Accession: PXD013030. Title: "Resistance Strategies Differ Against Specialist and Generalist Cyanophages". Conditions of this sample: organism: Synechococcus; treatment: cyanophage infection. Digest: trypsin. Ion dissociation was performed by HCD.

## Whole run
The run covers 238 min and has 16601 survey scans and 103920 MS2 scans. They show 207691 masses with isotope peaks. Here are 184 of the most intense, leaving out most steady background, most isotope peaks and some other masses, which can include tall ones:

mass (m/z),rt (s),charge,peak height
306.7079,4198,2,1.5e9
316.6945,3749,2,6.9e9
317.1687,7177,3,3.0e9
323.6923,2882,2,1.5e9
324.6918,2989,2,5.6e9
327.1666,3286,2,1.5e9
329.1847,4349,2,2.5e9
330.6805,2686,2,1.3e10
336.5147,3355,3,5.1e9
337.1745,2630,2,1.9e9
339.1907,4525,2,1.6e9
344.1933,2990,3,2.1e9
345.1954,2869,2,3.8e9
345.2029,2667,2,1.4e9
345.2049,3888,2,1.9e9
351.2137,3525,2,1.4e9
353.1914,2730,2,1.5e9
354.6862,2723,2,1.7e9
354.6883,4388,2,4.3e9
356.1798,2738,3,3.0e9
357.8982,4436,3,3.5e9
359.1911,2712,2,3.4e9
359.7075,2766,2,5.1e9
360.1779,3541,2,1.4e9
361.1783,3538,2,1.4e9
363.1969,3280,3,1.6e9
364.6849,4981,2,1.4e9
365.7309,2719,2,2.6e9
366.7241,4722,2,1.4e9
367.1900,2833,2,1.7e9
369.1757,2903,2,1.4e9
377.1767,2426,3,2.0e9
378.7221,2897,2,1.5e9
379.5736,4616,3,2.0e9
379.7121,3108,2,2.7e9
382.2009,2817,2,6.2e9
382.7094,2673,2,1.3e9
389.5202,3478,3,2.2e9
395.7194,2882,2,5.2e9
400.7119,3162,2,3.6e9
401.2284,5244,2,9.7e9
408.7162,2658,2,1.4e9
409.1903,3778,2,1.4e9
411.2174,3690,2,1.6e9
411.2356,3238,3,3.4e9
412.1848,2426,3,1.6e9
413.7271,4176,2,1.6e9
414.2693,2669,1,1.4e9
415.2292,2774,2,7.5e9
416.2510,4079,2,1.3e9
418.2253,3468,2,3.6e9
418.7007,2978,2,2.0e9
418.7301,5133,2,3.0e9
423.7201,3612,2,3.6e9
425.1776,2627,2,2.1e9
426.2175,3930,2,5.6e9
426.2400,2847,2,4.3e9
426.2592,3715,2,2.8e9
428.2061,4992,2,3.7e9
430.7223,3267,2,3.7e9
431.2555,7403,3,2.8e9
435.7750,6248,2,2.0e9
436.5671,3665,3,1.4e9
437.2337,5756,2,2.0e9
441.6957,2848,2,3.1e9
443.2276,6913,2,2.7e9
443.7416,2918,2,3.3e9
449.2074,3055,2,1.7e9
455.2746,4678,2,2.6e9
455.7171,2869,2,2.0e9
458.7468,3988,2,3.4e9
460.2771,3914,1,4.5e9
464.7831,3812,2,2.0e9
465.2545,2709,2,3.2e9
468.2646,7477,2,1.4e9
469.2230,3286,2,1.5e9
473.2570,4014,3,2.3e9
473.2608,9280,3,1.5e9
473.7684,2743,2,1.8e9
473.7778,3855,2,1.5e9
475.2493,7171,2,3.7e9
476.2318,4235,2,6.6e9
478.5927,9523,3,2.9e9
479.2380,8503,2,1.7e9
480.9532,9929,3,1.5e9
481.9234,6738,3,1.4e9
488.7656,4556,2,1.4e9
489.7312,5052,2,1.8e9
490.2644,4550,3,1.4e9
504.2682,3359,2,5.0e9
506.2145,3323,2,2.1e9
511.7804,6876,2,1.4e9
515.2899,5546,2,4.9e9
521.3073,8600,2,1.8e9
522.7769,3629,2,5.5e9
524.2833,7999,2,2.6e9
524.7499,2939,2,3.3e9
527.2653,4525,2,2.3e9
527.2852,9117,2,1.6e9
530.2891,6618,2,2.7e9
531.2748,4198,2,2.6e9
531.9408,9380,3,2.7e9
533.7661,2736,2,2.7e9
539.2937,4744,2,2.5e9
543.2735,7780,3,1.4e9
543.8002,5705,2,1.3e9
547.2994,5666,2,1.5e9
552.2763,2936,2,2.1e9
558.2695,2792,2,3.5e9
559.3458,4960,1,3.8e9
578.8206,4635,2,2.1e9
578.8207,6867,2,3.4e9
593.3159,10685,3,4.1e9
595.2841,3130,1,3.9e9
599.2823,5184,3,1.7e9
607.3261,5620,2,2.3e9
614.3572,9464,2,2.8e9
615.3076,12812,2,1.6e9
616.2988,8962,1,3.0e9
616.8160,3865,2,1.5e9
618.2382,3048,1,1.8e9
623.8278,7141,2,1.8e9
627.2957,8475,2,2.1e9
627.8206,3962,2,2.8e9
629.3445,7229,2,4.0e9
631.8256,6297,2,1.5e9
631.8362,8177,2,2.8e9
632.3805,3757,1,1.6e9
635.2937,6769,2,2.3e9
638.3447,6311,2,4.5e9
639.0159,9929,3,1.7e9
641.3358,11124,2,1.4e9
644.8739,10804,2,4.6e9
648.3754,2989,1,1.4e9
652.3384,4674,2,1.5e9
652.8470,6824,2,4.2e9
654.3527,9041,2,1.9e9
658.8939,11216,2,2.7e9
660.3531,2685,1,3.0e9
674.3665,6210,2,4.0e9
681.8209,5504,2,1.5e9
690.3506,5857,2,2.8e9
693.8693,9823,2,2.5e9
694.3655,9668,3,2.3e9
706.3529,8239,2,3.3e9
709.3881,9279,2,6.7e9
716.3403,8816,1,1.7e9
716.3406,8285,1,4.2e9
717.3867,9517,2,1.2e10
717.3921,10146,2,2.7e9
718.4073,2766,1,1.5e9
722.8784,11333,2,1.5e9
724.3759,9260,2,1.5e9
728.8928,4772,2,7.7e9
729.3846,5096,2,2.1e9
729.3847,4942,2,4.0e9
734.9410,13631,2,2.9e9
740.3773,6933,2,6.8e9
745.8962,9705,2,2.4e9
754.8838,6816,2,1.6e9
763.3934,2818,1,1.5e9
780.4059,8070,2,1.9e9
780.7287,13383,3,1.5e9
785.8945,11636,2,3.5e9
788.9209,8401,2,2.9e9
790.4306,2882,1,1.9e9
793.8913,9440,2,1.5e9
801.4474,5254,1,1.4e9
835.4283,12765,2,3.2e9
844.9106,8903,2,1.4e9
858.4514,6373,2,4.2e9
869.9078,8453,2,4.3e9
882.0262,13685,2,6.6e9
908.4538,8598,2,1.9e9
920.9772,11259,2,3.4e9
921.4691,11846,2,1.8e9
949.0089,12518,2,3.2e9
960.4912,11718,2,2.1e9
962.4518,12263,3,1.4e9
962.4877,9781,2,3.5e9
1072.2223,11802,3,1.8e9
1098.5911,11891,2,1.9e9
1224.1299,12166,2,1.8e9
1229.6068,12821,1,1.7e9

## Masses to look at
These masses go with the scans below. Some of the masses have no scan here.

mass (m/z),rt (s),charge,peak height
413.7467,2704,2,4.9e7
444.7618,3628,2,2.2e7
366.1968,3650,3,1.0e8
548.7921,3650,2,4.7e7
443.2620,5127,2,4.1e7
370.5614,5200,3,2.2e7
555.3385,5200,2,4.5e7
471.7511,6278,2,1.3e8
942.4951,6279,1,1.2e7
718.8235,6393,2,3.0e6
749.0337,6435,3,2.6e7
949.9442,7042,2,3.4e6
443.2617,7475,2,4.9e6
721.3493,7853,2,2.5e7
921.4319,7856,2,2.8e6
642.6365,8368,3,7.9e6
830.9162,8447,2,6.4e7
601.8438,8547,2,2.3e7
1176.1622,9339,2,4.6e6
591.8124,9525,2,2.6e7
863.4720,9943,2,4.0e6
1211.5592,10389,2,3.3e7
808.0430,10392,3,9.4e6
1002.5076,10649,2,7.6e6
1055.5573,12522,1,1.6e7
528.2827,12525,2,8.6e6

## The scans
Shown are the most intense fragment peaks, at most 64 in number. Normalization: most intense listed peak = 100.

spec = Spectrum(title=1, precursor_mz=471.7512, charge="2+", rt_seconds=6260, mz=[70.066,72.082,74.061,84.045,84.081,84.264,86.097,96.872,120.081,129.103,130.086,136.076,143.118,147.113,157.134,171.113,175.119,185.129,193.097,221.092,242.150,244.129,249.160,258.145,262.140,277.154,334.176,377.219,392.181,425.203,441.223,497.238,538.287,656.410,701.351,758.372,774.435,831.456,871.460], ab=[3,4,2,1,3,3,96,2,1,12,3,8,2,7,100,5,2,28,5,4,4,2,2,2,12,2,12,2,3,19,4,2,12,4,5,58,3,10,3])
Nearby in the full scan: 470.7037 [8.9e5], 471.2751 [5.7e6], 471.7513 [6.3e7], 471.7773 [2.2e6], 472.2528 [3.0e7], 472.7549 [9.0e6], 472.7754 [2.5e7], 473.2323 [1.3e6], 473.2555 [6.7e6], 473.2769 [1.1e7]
Ion assignments: [(84.081, "immonium K-NH3"), (86.097, "immonium L/I"), (129.103, "y1-H2O"), (130.086, "y1-NH3"), (136.076, "immonium Y"), (143.118, "int. LG-CO"), (147.113, "y1"), (157.134, "a2"), (171.113, "int. LG"), (185.129, "b2"), (193.097, "int. GY-CO"), (221.092, "int. GY"), (242.150, "b3"), (244.129, "y2-H2O"), (249.160, "int. YI-CO"), (262.140, "y2"), (277.154, "int. YI"), (334.176, "int. LGY"), (392.181, "int. IYD"), (425.203, "y3"), (497.238, "int. GYIY"), (538.287, "y4"), (701.351, "y5"), (758.372, "y6"), (871.460, "y7")]
Peptide: ALGYIYDK, 99%

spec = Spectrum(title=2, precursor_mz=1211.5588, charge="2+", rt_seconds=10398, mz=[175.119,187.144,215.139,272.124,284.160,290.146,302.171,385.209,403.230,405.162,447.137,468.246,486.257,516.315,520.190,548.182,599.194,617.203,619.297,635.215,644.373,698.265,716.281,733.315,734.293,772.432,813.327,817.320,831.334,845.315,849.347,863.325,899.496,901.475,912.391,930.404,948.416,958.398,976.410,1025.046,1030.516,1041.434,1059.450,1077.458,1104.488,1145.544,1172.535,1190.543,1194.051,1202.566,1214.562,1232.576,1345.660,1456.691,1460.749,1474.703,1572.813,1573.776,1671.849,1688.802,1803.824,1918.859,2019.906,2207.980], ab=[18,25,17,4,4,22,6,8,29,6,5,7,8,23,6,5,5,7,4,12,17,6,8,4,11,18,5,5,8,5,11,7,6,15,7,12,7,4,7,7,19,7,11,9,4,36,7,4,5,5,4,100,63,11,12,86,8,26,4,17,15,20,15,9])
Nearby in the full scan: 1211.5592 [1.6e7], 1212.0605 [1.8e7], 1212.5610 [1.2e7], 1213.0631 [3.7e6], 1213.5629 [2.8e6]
Ion assignments: [(175.119, "y1"), (187.144, "a2"), (215.139, "b2"), (284.160, "b3-H2O"), (290.146, "y2"), (302.171, "b3"), (385.209, "b4-H2O"), (403.230, "y3"), (405.162, "int. STTD"), (447.137, "int. TDDD"), (486.257, "b5-H2O"), (516.315, "y4"), (619.297, "b6"), (644.373, "y5"), (772.432, "y6"), (831.334, "b8-H2O"), (849.347, "b8"), (901.475, "y7"), (930.404, "b9-H2O"), (948.416, "b9"), (1030.516, "y8"), (1059.450, "b10-H2O"), (1077.458, "b10"), (1104.488, "y19^2"), (1145.544, "y9"), (1172.535, "b11-H2O"), (1190.543, "b11"), (1214.562, "y10-H2O"), (1232.576, "y10"), (1345.660, "y11"), (1456.691, "y12-H2O"), (1474.703, "y12"), (1573.776, "y13"), (1688.802, "y14"), (1803.824, "y15"), (1918.859, "y16"), (2019.906, "b18"), (2207.980, "y19")]
Peptide: TISTTDDDVELSDEEQQLLDR, 99%

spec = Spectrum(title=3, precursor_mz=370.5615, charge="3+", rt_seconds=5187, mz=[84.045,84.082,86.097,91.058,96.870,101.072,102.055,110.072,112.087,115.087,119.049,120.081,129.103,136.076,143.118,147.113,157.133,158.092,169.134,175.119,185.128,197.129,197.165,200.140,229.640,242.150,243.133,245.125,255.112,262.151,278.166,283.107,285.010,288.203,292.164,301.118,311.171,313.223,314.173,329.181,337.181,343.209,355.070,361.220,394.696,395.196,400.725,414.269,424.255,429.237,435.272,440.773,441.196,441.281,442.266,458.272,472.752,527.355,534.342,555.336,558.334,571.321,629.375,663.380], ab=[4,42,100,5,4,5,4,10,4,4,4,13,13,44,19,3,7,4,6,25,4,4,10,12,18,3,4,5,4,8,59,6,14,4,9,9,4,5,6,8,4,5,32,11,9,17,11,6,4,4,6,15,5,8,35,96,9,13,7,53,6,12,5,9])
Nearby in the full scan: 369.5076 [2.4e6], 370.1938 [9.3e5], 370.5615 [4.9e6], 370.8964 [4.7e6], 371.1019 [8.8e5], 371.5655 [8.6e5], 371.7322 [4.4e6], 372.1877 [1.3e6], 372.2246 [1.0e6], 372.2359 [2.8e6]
Ion assignments: [(84.045, "immonium E-H2O"), (84.082, "immonium K-NH3"), (86.097, "immonium L/I"), (102.055, "immonium E"), (112.087, "immonium R-NH3"), (158.092, "y1-NH3"), (169.134, "int. PV-CO"), (175.119, "y1"), (197.129, "int. PV"), (200.140, "b2"), (229.640, "y4^2"), (243.133, "int. EL"), (245.125, "y2-NH3"), (262.151, "y2"), (278.166, "y5^2"), (311.171, "b3-H2O"), (314.173, "int. AEL"), (329.181, "b3"), (343.209, "y3-H2O"), (361.220, "y3"), (414.269, "a4"), (424.255, "b4-H2O"), (442.266, "b4"), (458.272, "y4"), (555.336, "parent^2")]
Peptide: KAELLPPVSR, 99%

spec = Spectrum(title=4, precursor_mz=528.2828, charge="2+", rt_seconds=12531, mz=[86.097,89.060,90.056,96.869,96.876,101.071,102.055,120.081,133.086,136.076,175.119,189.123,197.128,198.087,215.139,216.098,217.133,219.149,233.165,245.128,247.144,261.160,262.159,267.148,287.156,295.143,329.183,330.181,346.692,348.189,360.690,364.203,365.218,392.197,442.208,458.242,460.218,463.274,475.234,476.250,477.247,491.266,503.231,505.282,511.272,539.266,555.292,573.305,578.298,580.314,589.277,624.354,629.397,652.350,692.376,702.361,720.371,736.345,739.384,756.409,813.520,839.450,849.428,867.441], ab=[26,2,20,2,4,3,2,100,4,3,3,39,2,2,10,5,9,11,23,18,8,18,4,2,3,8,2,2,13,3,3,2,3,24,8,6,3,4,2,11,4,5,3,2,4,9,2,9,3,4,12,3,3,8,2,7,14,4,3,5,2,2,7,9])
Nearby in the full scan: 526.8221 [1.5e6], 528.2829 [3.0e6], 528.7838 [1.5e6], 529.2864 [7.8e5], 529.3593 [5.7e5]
Ion assignments: [(86.097, "immonium L/I"), (90.056, "y1"), (101.071, "immonium Q"), (120.081, "immonium F"), (189.123, "y2"), (198.087, "int. SQ-H2O"), (216.098, "int. SQ"), (217.133, "int. PF-CO"), (219.149, "int. FV-CO"), (233.165, "a2"), (245.128, "int. PF"), (247.144, "int. FV"), (261.160, "b2"), (267.148, "int. FF-CO"), (295.143, "int. FF"), (329.183, "int. LSQ"), (330.181, "b3-H2O"), (348.189, "b3"), (392.197, "int. PFF"), (458.242, "b4-H2O"), (460.218, "int. SQPF"), (476.250, "b4"), (491.266, "int. PFFV"), (555.292, "b5-H2O"), (573.305, "b5"), (580.314, "y5"), (692.376, "a6"), (702.361, "b6-H2O"), (720.371, "b6"), (839.450, "a7"), (849.428, "b7-H2O"), (867.441, "b7")]
Peptide: FLSQPFFVA, 99%

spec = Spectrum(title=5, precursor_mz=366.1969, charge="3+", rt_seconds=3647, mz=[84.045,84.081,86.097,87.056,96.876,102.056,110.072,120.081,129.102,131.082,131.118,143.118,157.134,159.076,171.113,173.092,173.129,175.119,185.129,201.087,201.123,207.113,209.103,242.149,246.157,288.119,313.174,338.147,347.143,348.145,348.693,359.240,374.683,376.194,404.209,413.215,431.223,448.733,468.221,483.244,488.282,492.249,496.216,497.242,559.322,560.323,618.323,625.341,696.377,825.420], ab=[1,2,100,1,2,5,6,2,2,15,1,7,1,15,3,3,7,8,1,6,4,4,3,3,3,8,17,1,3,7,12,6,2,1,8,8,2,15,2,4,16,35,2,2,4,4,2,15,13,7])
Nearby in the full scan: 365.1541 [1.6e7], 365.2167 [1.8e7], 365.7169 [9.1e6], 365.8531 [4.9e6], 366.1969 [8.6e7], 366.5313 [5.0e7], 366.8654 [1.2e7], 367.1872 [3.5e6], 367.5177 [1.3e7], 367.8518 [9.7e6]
Ion assignments: [(84.045, "immonium E-H2O"), (86.097, "immonium L/I"), (102.056, "immonium E"), (110.072, "immonium H"), (131.082, "int. SA-CO"), (157.134, "int. LA-CO"), (159.076, "int. SA"), (173.092, "int. AE-CO"), (173.129, "a2"), (175.119, "y1"), (185.129, "int. LA"), (201.087, "int. AE"), (201.123, "b2"), (209.103, "int. AH"), (246.157, "y2"), (288.119, "int. SAE"), (313.174, "y5^2"), (338.147, "int. EAH"), (348.693, "y6^2"), (359.240, "y3"), (404.209, "y7-H2O^2"), (413.215, "y7^2"), (448.733, "y8^2"), (483.244, "y9-H2O^2"), (488.282, "y4"), (492.249, "y9^2"), (625.341, "y5"), (696.377, "y6"), (825.420, "y7")]
Peptide: ISAEAHELAR, 99%

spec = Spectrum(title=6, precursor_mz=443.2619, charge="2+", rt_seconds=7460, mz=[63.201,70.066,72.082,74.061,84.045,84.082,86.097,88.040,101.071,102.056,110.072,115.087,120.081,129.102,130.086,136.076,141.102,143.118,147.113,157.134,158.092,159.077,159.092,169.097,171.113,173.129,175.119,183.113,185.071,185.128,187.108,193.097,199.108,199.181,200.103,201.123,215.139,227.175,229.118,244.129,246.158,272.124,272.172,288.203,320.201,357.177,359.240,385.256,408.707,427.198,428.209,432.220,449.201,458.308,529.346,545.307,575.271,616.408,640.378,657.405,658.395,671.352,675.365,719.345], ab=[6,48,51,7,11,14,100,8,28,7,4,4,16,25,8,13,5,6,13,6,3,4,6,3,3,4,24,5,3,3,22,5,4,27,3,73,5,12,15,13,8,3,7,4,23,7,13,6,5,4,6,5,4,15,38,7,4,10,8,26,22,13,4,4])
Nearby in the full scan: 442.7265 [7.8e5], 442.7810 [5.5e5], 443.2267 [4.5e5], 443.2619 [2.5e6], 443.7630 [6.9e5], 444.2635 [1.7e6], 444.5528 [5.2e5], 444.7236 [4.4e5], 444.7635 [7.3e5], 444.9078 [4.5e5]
Ion assignments: [(72.082, "immonium V"), (84.045, "immonium Q-NH3"), (86.097, "immonium L/I"), (88.040, "a1"), (101.071, "immonium Q"), (143.118, "int. AV-CO"), (157.134, "int. LA-CO"), (158.092, "y1-NH3"), (171.113, "int. AV"), (175.119, "y1"), (185.128, "int. LA"), (200.103, "int. QA"), (201.123, "a2"), (229.118, "b2"), (246.158, "y2"), (357.177, "b3"), (359.240, "y3"), (458.308, "y4"), (529.346, "y5"), (657.405, "y6")]
Peptide: DLQAVLAR, 99%

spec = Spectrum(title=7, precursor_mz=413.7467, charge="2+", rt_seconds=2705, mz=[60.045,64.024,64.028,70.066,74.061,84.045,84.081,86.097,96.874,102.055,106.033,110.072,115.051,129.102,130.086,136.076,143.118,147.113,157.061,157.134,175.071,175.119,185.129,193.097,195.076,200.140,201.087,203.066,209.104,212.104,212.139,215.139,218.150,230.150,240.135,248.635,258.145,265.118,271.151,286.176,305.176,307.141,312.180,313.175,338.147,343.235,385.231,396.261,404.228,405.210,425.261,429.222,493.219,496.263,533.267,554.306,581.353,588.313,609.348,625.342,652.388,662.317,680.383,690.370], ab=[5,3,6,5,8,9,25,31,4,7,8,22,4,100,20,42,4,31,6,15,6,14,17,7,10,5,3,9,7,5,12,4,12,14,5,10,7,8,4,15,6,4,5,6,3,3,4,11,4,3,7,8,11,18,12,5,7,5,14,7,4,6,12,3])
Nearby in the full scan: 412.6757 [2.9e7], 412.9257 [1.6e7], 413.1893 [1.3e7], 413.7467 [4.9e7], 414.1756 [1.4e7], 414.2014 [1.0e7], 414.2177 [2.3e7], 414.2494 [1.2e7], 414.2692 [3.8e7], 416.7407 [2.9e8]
Ion assignments: [(70.066, "immonium P"), (84.045, "immonium Q-NH3"), (84.081, "immonium K-NH3"), (86.097, "immonium L/I"), (129.102, "y1-H2O"), (130.086, "y1-NH3"), (147.113, "y1"), (200.140, "y2-H2O"), (218.150, "y2"), (230.150, "y4^2"), (248.635, "b4^2"), (271.151, "b2"), (305.176, "b5^2"), (496.263, "b4"), (581.353, "a5"), (609.348, "b5"), (652.388, "a6"), (680.383, "b6")]
Peptide: RNPQLAK, 90%

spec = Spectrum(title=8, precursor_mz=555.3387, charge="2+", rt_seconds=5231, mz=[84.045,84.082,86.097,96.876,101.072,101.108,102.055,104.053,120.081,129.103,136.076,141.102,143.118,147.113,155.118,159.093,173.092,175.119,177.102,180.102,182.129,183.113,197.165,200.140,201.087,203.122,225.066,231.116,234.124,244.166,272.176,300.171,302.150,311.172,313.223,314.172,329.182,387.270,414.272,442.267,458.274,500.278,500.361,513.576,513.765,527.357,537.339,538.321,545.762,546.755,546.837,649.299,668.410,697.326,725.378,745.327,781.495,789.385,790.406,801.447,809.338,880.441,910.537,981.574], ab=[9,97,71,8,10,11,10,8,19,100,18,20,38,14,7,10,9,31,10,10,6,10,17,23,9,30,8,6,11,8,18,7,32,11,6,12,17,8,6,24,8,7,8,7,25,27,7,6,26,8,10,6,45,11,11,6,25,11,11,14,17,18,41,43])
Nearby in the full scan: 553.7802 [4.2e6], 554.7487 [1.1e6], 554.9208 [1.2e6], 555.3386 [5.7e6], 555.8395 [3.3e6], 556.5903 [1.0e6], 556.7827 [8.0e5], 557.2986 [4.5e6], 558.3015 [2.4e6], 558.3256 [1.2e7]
The same neutral mass as scan 3, at another charge. The peaks in common include that scan's b2, b3, b4, y1 and y4.
Ion assignments: [(84.045, "immonium E-H2O"), (84.082, "immonium K-NH3"), (86.097, "immonium L/I"), (101.108, "a1"), (102.055, "immonium E"), (175.119, "y1"), (182.129, "b2-H2O"), (183.113, "b2-NH3"), (200.140, "b2"), (311.172, "b3-H2O"), (314.172, "int. AEL"), (329.182, "b3"), (414.272, "a4"), (442.267, "b4"), (458.274, "y4"), (537.339, "b5-H2O"), (538.321, "b5-NH3"), (668.410, "y6"), (781.495, "y7"), (910.537, "y8"), (981.574, "y9")]
Peptide: KAELLPPVSR, 99%

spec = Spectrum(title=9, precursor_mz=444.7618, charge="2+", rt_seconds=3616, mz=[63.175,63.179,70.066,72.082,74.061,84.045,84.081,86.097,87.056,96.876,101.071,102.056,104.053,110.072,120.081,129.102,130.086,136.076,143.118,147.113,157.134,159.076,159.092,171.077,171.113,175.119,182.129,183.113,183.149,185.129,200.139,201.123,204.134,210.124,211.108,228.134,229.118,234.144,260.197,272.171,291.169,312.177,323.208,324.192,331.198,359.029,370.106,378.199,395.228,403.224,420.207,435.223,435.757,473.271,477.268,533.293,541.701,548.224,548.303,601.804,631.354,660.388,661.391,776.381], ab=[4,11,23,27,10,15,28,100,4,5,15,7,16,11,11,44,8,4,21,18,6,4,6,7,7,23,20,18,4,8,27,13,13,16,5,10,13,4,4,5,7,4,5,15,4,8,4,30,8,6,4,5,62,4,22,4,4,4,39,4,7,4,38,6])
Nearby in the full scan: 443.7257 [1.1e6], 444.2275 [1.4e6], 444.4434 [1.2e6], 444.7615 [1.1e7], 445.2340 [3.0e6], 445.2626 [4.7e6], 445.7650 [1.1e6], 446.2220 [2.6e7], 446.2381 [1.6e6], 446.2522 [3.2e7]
Ion assignments: [(72.082, "immonium V"), (84.045, "immonium Q-NH3"), (84.081, "immonium K-NH3"), (86.097, "immonium L/I"), (101.071, "a1"), (129.102, "y1-H2O"), (130.086, "y1-NH3"), (143.118, "int. AV-CO"), (147.113, "y1"), (157.134, "int. IA-CO"), (171.113, "int. AV"), (185.129, "int. IA"), (200.139, "a2"), (204.134, "y2"), (210.124, "b2-H2O"), (211.108, "b2-NH3"), (228.134, "b2"), (291.169, "y3"), (323.208, "b3-H2O"), (324.192, "b3-NH3"), (331.198, "y7^2"), (378.199, "y4"), (395.228, "b4-NH3"), (435.757, "parent-H2O^2"), (477.268, "y5"), (548.303, "y6"), (661.391, "y7")]
Peptide: QVIAVSSGK, 99%

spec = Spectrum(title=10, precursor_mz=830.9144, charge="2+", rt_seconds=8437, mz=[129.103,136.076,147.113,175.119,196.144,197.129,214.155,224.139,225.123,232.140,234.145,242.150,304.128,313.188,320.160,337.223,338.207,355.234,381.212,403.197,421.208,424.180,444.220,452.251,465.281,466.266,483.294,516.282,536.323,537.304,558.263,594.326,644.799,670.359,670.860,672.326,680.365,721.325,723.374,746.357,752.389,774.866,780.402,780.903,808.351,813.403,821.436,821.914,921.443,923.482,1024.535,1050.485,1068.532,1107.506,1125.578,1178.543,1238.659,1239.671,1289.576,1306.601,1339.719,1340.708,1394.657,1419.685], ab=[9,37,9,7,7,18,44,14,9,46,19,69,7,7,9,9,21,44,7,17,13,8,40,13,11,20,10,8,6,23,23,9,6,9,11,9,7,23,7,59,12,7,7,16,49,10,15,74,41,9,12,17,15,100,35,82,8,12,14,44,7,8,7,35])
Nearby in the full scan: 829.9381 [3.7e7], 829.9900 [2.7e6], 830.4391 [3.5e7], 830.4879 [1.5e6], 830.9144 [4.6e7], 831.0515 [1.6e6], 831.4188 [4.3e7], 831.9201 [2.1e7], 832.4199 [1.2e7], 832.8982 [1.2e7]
Ion assignments: [(136.076, "immonium Y"), (175.119, "y1"), (214.155, "a2"), (224.139, "b2-H2O"), (225.123, "b2-NH3"), (232.140, "y2"), (242.150, "b2"), (313.188, "int. LQA"), (337.223, "b3-H2O"), (338.207, "b3-NH3"), (355.234, "b3"), (444.220, "y4"), (465.281, "b4-H2O"), (466.266, "b4-NH3"), (483.294, "b4"), (536.323, "b5-H2O"), (537.304, "b5-NH3"), (558.263, "y5"), (594.326, "b6-NH3"), (644.799, "y12-H2O^2"), (721.325, "y6"), (723.374, "b7-NH3"), (808.351, "y7"), (821.914, "parent-H2O^2"), (921.443, "y8"), (923.482, "b9-NH3"), (1050.485, "y9"), (1107.506, "y10"), (1178.543, "y11"), (1289.576, "y12-NH3"), (1306.601, "y12"), (1419.685, "y13")]
Peptide: QLLQAGELSYNPDGR, 90%
Likely interfering peptide: VGYTITTDKLDAFSK (2+), giving y1 147.113, y2 234.145, b3 320.160, y3 381.212, b4 421.208, y4 452.251, y6 680.365, y9 1024.535, y10 1125.578, y11 1238.659

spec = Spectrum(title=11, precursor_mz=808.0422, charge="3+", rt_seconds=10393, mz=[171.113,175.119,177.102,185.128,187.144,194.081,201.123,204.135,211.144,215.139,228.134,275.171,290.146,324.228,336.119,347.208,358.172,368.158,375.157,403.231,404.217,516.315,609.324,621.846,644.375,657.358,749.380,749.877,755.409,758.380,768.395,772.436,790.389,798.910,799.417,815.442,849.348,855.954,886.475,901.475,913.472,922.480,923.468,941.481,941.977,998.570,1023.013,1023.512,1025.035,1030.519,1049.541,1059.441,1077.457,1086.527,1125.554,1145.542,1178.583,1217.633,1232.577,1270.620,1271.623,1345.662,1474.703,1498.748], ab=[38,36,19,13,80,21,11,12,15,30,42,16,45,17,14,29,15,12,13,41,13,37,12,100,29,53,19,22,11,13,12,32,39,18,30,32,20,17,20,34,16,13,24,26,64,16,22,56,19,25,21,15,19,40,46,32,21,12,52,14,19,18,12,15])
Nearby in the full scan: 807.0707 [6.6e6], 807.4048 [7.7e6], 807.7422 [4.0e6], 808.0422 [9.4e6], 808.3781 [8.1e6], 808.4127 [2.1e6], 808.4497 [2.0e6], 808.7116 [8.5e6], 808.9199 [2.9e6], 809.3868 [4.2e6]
Same neutral mass as scan 2, in a different charge state and at about the same time. Recurring here: that scan's y5, y6, y7, y8, y9, y10, y11 and y12.
Ion assignments: [(175.119, "y1"), (187.144, "a2"), (215.139, "b2"), (290.146, "y2"), (403.231, "y3"), (516.315, "y4"), (644.375, "y5"), (755.409, "y6-NH3"), (772.436, "y6"), (849.348, "b8"), (901.475, "y7"), (1030.519, "y8"), (1059.441, "b10-H2O"), (1077.457, "b10"), (1145.542, "y9"), (1232.577, "y10"), (1345.662, "y11"), (1474.703, "y12")]
Peptide: TISTTDDDVELSDEEQQLLDR, 99%
Likely interfering peptide: AVGFYGDLVNINAYHQPGVEAGK (3+), giving b2 171.113, y2 204.135, b3 228.134, y3 275.171, y4 404.217, y7 657.358, y9 922.480, y12 1270.620

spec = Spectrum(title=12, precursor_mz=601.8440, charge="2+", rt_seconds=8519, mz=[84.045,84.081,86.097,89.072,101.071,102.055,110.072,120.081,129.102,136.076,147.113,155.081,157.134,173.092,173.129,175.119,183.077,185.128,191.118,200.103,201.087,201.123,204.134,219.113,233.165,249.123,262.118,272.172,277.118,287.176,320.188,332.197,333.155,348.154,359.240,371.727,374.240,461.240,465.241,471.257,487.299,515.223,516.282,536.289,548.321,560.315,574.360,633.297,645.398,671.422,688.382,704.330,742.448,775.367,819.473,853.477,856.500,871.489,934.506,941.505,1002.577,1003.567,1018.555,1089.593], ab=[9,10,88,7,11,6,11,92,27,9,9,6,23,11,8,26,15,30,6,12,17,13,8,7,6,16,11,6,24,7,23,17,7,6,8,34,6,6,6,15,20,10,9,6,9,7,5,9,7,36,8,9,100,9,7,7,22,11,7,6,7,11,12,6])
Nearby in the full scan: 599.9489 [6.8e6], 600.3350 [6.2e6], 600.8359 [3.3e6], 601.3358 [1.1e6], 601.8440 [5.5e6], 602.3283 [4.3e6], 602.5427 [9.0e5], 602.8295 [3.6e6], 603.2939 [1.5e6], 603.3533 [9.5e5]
Ion assignments: [(84.045, "immonium E-H2O"), (84.081, "immonium K-NH3"), (86.097, "immonium L/I"), (102.055, "immonium E"), (120.081, "immonium F"), (129.102, "y1-H2O"), (147.113, "y1"), (155.081, "int. AT-H2O"), (157.134, "a2"), (173.092, "int. AT"), (173.129, "int. TV-CO"), (185.128, "b2"), (191.118, "int. AF-CO"), (201.123, "int. TV"), (219.113, "int. AF"), (249.123, "int. FE-CO"), (277.118, "int. FE"), (332.197, "b3"), (348.154, "int. AFE"), (371.727, "y7^2"), (374.240, "y3"), (461.240, "b4"), (574.360, "y5"), (645.398, "y6"), (742.448, "y7"), (853.477, "y8-H2O"), (871.489, "y8"), (1018.555, "y9"), (1089.593, "y10")]
Peptide: LAFEPATVNIK, 99%

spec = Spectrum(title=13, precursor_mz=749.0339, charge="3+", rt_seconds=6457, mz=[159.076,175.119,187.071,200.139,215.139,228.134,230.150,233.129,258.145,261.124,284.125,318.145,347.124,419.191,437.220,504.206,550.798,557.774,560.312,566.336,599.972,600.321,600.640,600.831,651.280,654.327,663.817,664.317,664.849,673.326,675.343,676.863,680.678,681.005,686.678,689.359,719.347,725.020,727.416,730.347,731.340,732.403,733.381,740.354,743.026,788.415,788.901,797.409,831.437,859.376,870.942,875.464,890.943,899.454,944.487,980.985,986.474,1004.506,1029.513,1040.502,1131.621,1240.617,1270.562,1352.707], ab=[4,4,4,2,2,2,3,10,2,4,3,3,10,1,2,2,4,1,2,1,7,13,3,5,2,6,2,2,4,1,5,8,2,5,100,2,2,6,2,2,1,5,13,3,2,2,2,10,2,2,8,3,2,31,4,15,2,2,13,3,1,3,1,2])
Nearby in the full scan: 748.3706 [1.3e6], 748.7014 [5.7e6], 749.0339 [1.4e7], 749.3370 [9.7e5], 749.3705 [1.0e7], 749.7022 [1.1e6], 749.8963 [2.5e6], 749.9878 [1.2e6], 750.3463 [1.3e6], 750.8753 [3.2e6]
Ion assignments: nothing assigned
Peptide: none found

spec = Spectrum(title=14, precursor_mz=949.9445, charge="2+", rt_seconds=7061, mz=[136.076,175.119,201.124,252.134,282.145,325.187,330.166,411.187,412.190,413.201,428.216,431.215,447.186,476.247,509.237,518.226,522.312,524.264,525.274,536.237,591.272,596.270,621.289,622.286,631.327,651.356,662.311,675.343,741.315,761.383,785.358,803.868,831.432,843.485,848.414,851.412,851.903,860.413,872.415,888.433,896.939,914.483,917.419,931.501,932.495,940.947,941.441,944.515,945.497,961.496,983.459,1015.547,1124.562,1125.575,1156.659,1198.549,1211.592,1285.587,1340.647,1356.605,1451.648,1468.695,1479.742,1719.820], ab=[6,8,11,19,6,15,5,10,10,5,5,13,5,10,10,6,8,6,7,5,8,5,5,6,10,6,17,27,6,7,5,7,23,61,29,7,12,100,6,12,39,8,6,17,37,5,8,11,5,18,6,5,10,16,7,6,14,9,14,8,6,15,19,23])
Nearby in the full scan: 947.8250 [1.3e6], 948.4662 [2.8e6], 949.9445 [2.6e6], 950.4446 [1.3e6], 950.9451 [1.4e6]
Ion assignments: [(136.076, "immonium Y"), (201.124, "y2-NH3"), (476.247, "y5"), (591.272, "y6"), (662.311, "y7"), (761.383, "y8"), (848.414, "y9"), (940.947, "parent-H2O^2"), (941.441, "parent-NH3^2"), (961.496, "y10"), (1124.562, "y11"), (1211.592, "y12"), (1340.647, "y13"), (1468.695, "y14")]
Peptide: (+42.01)-M(+15.99)IQQESYLSVADNSGAK, 99%

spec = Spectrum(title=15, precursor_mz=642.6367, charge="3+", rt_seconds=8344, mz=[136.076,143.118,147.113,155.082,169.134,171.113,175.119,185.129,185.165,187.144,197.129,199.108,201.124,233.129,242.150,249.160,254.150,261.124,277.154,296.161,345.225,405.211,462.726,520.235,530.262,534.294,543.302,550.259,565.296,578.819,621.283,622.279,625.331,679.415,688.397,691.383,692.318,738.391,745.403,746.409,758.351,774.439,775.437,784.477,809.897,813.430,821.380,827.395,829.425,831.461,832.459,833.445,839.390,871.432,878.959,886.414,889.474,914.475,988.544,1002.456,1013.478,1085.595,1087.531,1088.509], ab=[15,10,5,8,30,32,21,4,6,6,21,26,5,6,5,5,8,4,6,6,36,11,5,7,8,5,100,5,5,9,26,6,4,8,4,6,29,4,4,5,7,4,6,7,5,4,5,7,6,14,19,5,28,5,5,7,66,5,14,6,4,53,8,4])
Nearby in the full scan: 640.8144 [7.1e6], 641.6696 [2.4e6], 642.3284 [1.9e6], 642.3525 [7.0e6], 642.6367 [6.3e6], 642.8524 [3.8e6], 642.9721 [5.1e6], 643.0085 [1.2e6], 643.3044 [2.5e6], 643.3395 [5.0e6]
Ion assignments: nothing assigned
Peptide: no confident match

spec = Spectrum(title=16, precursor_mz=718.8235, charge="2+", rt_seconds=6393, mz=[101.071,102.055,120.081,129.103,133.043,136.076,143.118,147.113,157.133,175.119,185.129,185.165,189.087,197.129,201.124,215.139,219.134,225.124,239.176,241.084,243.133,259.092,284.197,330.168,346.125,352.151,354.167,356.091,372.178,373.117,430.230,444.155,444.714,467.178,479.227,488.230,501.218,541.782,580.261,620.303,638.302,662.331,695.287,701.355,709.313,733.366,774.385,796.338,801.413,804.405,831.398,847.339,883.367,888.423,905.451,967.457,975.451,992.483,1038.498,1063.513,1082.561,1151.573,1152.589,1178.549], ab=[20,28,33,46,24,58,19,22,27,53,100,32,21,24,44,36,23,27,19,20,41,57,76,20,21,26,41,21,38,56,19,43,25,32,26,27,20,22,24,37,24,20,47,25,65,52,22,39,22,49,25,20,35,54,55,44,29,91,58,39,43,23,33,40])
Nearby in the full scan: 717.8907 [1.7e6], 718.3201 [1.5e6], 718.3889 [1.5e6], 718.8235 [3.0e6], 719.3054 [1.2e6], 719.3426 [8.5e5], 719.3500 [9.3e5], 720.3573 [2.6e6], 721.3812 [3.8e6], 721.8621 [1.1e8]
Ion assignments: [(101.071, "immonium Q"), (102.055, "immonium E"), (133.043, "a1"), (175.119, "y1"), (373.117, "b3"), (444.155, "b4"), (444.714, "y8-NH3^2"), (488.230, "y9-NH3^2"), (638.302, "y12^2"), (662.331, "y5"), (709.313, "parent-H2O^2"), (733.366, "y6"), (804.405, "y7"), (888.423, "y8-NH3"), (905.451, "y8"), (975.451, "y9-NH3"), (992.483, "y9"), (1063.513, "y10"), (1178.549, "y11")]
Peptide: C(+57.02)PDASTAAQMVER as its M+1 isotope, 99%

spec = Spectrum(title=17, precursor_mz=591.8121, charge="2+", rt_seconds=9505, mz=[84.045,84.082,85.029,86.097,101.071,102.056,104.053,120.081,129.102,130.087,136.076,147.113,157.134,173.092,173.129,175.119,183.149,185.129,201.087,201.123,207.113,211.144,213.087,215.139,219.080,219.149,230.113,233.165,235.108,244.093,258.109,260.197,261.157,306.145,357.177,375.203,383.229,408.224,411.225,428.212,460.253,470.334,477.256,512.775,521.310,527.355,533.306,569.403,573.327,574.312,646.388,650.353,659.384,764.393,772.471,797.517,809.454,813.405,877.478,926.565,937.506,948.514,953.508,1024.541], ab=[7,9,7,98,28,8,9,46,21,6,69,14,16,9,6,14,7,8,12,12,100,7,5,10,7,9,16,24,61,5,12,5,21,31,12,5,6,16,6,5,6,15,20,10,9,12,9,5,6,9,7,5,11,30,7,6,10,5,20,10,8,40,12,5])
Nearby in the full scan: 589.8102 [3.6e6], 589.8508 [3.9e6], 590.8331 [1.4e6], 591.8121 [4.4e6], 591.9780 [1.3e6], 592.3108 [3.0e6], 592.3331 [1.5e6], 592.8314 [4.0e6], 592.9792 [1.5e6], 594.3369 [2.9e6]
Ion assignments: [(84.045, "immonium E-H2O"), (84.082, "immonium K-NH3"), (86.097, "immonium L/I"), (102.056, "immonium E"), (120.081, "immonium F"), (129.102, "y1-H2O"), (130.087, "y1-NH3"), (136.076, "immonium Y"), (147.113, "y1"), (157.134, "int. AI-CO"), (185.129, "int. AI"), (207.113, "a2"), (235.108, "b2"), (244.093, "int. NE"), (261.157, "y2"), (306.145, "b3"), (357.177, "int. INE"), (375.203, "int. LFN"), (408.224, "y3"), (428.212, "int. AINE"), (521.310, "y4"), (650.353, "y5"), (764.393, "y6"), (877.478, "y7"), (948.514, "y8")]
Peptide: AYAINELFNK, 99%

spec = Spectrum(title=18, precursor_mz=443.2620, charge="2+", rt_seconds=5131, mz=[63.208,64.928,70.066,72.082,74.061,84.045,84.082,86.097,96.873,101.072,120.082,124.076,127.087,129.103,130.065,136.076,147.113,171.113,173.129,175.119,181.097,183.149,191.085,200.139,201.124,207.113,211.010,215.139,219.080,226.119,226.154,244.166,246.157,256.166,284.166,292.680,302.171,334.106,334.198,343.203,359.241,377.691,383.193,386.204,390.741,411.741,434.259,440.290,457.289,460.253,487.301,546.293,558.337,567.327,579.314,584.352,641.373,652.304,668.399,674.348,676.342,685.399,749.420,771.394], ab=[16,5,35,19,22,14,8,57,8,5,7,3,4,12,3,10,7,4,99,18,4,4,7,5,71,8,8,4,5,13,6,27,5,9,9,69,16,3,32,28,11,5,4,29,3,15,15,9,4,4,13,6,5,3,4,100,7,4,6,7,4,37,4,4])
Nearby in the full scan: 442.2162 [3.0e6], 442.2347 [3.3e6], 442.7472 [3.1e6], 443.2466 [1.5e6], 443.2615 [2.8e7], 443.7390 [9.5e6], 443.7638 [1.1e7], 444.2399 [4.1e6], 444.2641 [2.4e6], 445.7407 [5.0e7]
Ion assignments: [(70.066, "immonium P"), (74.061, "immonium T"), (84.045, "immonium Q-NH3"), (86.097, "immonium L/I"), (101.072, "immonium Q"), (173.129, "a2"), (175.119, "y1"), (201.124, "b2"), (215.139, "int. LT"), (226.119, "int. PQ"), (246.157, "y2"), (292.680, "y5^2"), (302.171, "b3"), (334.198, "y6-H2O^2"), (343.203, "y6^2"), (359.241, "y3"), (390.741, "y7-H2O^2"), (434.259, "parent-H2O^2"), (487.301, "y4"), (567.327, "y5-NH3"), (584.352, "y5"), (685.399, "y6")]
Peptide: SLTPQLAR, 99%

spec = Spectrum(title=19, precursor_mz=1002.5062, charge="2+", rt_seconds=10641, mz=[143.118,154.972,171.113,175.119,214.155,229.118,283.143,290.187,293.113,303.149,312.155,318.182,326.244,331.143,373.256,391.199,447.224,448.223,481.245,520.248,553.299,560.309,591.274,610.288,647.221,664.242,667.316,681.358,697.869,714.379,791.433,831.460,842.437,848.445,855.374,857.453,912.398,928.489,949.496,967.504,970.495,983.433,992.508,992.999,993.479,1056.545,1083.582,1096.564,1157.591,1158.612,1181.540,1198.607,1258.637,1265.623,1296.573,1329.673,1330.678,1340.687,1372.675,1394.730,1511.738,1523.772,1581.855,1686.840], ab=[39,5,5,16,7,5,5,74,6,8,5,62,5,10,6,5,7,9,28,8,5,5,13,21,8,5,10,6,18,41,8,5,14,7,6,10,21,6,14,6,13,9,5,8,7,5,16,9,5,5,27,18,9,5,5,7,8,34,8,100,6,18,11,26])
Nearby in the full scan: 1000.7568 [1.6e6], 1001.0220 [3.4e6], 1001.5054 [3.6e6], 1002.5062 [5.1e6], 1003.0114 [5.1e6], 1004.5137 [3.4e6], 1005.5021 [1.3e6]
Ion assignments: [(143.118, "a1"), (171.113, "b1"), (175.119, "y1"), (229.118, "int. DL"), (290.187, "a2"), (293.113, "int. YE"), (312.155, "int. PVD"), (318.182, "b2"), (373.256, "y3"), (481.245, "b3"), (553.299, "int. PVDLQ"), (610.288, "b4"), (681.358, "int. PVDLQQ"), (697.869, "y12^2"), (714.379, "y6"), (842.437, "y7"), (970.495, "y8"), (1083.582, "y9"), (1198.607, "y10"), (1394.730, "y12"), (1523.772, "y13"), (1686.840, "y14")]
Peptide: (+57.02)-LFYEPVDLQQPEDVVR, 85%

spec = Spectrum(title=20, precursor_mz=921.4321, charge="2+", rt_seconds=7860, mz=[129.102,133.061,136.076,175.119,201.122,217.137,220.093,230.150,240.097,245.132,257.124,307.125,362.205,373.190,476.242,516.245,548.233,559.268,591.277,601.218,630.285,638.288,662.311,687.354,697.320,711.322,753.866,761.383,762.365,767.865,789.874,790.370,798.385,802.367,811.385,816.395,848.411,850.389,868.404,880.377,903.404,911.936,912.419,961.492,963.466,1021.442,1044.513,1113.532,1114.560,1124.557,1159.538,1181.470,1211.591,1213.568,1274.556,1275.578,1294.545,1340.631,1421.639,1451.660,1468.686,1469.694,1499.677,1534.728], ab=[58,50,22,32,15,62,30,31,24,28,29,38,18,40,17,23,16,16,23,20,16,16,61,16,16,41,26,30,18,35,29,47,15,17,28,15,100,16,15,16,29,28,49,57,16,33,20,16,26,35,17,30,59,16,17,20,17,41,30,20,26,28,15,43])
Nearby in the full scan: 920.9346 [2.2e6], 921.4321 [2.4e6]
Ion assignments: [(129.102, "y1-H2O"), (136.076, "immonium Y"), (201.122, "y2-NH3"), (217.137, "a2"), (245.132, "b2"), (257.124, "int. QQ"), (362.205, "y4"), (373.190, "b3"), (476.242, "y5"), (591.277, "y6"), (630.285, "b5"), (662.311, "y7"), (761.383, "y8"), (789.874, "y15-H2O^2"), (790.370, "y15-NH3^2"), (848.411, "y9"), (880.377, "b7"), (911.936, "parent-H2O^2"), (912.419, "parent-NH3^2"), (961.492, "y10"), (1124.557, "y11"), (1211.591, "y12"), (1340.631, "y13"), (1451.660, "y14-NH3"), (1468.686, "y14"), (1469.694, "y14 M+1")]
Peptide: MIQQESYLSVADNSGAK as its M+1 isotope, 75%; alternatively MIQQ(+0.98)ESYLSVADNSGAK, 15%
Deamidation and a 13C precursor both add about 1 Da.

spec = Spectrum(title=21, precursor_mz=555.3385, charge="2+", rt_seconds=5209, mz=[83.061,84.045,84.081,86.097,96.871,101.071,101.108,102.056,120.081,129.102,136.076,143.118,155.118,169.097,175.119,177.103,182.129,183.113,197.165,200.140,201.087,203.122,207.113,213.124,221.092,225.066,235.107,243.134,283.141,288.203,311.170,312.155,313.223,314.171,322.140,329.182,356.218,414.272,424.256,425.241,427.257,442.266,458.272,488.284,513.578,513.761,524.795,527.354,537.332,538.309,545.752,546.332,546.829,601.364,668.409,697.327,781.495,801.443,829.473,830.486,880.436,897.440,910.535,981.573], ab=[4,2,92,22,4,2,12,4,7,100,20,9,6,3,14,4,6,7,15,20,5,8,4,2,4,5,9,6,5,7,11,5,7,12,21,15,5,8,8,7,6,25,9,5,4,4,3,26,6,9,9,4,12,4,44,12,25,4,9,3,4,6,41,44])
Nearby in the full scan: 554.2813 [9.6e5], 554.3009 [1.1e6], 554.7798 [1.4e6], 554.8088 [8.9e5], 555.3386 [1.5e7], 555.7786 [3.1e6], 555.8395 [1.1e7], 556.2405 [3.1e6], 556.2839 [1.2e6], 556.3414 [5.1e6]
The same neutral mass as scan 3, in a different charge state and at about the same time. Shared peaks include that scan's b2, b3, b4, y1 and y4.
Ion assignments: [(84.045, "immonium E-H2O"), (84.081, "immonium K-NH3"), (86.097, "immonium L/I"), (101.108, "a1"), (102.056, "immonium E"), (175.119, "y1"), (182.129, "b2-H2O"), (183.113, "b2-NH3"), (200.140, "b2"), (201.087, "int. AE"), (243.134, "int. EL"), (311.170, "b3-H2O"), (312.155, "b3-NH3"), (314.171, "int. AEL"), (329.182, "b3"), (356.218, "int. ELL"), (414.272, "a4"), (424.256, "b4-H2O"), (425.241, "b4-NH3"), (427.257, "int. AELL"), (442.266, "b4"), (458.272, "y4"), (546.332, "parent-H2O^2"), (546.829, "parent-NH3^2"), (668.409, "y6"), (781.495, "y7"), (910.535, "y8"), (981.573, "y9")]
Peptide: KAELLPPVSR, 99%

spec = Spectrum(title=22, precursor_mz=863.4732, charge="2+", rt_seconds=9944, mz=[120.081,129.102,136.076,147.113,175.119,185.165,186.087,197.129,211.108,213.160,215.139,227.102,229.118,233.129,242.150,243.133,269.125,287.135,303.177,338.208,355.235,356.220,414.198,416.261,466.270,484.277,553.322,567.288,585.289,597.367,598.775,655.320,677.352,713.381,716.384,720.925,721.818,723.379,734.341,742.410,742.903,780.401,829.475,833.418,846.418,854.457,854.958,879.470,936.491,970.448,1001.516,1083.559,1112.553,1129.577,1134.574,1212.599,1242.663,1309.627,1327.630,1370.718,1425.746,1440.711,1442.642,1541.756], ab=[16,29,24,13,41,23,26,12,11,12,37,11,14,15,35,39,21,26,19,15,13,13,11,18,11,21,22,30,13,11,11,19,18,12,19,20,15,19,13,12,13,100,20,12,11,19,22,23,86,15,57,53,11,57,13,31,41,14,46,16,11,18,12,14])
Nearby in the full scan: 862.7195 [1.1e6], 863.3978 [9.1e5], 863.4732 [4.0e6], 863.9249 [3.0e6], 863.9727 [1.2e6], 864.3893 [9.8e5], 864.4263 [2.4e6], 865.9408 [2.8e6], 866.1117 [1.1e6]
Ion assignments: [(136.076, "immonium Y"), (175.119, "y1"), (215.139, "a2"), (243.133, "b2"), (303.177, "y2"), (338.208, "b3-H2O"), (355.235, "int. LLQ"), (356.220, "b3"), (414.198, "int. LQGD"), (416.261, "y3"), (466.270, "b4-H2O"), (484.277, "b4"), (553.322, "y4"), (597.367, "b5"), (677.352, "y11-NH3^2"), (716.384, "y5"), (742.410, "y12^2"), (829.475, "y6"), (854.457, "parent-H2O^2"), (854.958, "parent-NH3^2"), (1001.516, "y8"), (1112.553, "y9-NH3"), (1129.577, "y9"), (1242.663, "y10"), (1370.718, "y11")]
Peptide: ELLQLQGDLYHLQR, 99%
Likely interfering peptide: GQTLDEFGVGGVGSTFR (2+), giving b2 186.087, b3 287.135, y5 567.288, y7 723.379, y8 780.401, y9 879.470, y10 936.491, y11 1083.559, y12 1212.599, y13 1327.630, y14 1440.711, y15 1541.756

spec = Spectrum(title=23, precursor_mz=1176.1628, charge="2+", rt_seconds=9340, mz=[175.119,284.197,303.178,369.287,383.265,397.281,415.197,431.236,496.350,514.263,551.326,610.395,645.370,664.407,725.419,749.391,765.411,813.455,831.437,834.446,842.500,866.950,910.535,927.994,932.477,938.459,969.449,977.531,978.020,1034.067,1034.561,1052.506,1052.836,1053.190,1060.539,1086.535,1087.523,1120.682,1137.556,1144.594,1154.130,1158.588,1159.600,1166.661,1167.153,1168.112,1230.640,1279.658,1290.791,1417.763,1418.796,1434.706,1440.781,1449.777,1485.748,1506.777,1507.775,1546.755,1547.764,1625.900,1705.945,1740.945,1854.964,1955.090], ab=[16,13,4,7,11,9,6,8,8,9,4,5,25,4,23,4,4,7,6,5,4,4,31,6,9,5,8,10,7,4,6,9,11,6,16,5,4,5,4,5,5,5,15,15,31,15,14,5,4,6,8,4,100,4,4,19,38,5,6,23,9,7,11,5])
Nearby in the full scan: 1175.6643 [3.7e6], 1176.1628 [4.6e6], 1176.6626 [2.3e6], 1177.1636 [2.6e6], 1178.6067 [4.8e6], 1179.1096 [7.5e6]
Ion assignments: [(175.119, "y1"), (284.197, "b3"), (303.178, "y2"), (369.287, "a4"), (383.265, "int. GLIV"), (397.281, "b4"), (415.197, "int. NDGK"), (431.236, "y3"), (496.350, "b5"), (610.395, "b6"), (645.370, "y5"), (725.419, "b7"), (765.411, "b8-NH3"), (813.455, "y15^2"), (831.437, "y7"), (910.535, "b9"), (927.994, "y17^2"), (932.477, "y8"), (977.531, "y18^2"), (1034.067, "y19^2"), (1034.561, "y19^2 M+1"), (1060.539, "y9"), (1120.682, "b11"), (1159.600, "y10"), (1166.661, "parent-H2O^2"), (1167.153, "parent-NH3^2"), (1230.640, "y11"), (1290.791, "b13"), (1440.781, "y13"), (1625.900, "y15"), (1705.945, "b17"), (1740.945, "y16"), (1854.964, "y17")]
Peptide: IGLIVNDGKPLAVQTADTIQQR as its M+1 isotope, 99%

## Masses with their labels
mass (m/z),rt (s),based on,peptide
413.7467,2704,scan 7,RNPQLAK
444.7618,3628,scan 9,QVIAVSSGK
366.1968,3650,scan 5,ISAEAHELAR
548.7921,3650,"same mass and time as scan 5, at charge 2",ISAEAHELAR
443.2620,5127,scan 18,SLTPQLAR
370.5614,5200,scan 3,KAELLPPVSR
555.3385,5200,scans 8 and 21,KAELLPPVSR
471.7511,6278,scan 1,ALGYIYDK
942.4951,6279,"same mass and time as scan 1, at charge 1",ALGYIYDK
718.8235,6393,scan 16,C(+57.02)PDASTAAQMVER as its M+1 isotope
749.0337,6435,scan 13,no label
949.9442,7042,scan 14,(+42.01)-M(+15.99)IQQESYLSVADNSGAK
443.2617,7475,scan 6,DLQAVLAR
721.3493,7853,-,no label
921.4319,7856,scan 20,MIQQESYLSVADNSGAK as its M+1 isotope (uncertain)
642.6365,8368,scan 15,no label
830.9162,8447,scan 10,QLLQAGELSYNPDGR
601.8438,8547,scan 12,LAFEPATVNIK
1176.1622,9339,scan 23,IGLIVNDGKPLAVQTADTIQQR as its M+1 isotope
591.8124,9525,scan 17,AYAINELFNK
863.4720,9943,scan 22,ELLQLQGDLYHLQR
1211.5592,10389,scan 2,TISTTDDDVELSDEEQQLLDR
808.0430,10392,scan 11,TISTTDDDVELSDEEQQLLDR
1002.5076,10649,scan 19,(+57.02)-LFYEPVDLQQPEDVVR
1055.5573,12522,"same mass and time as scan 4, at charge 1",FLSQPFFVA
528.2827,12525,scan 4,FLSQPFFVA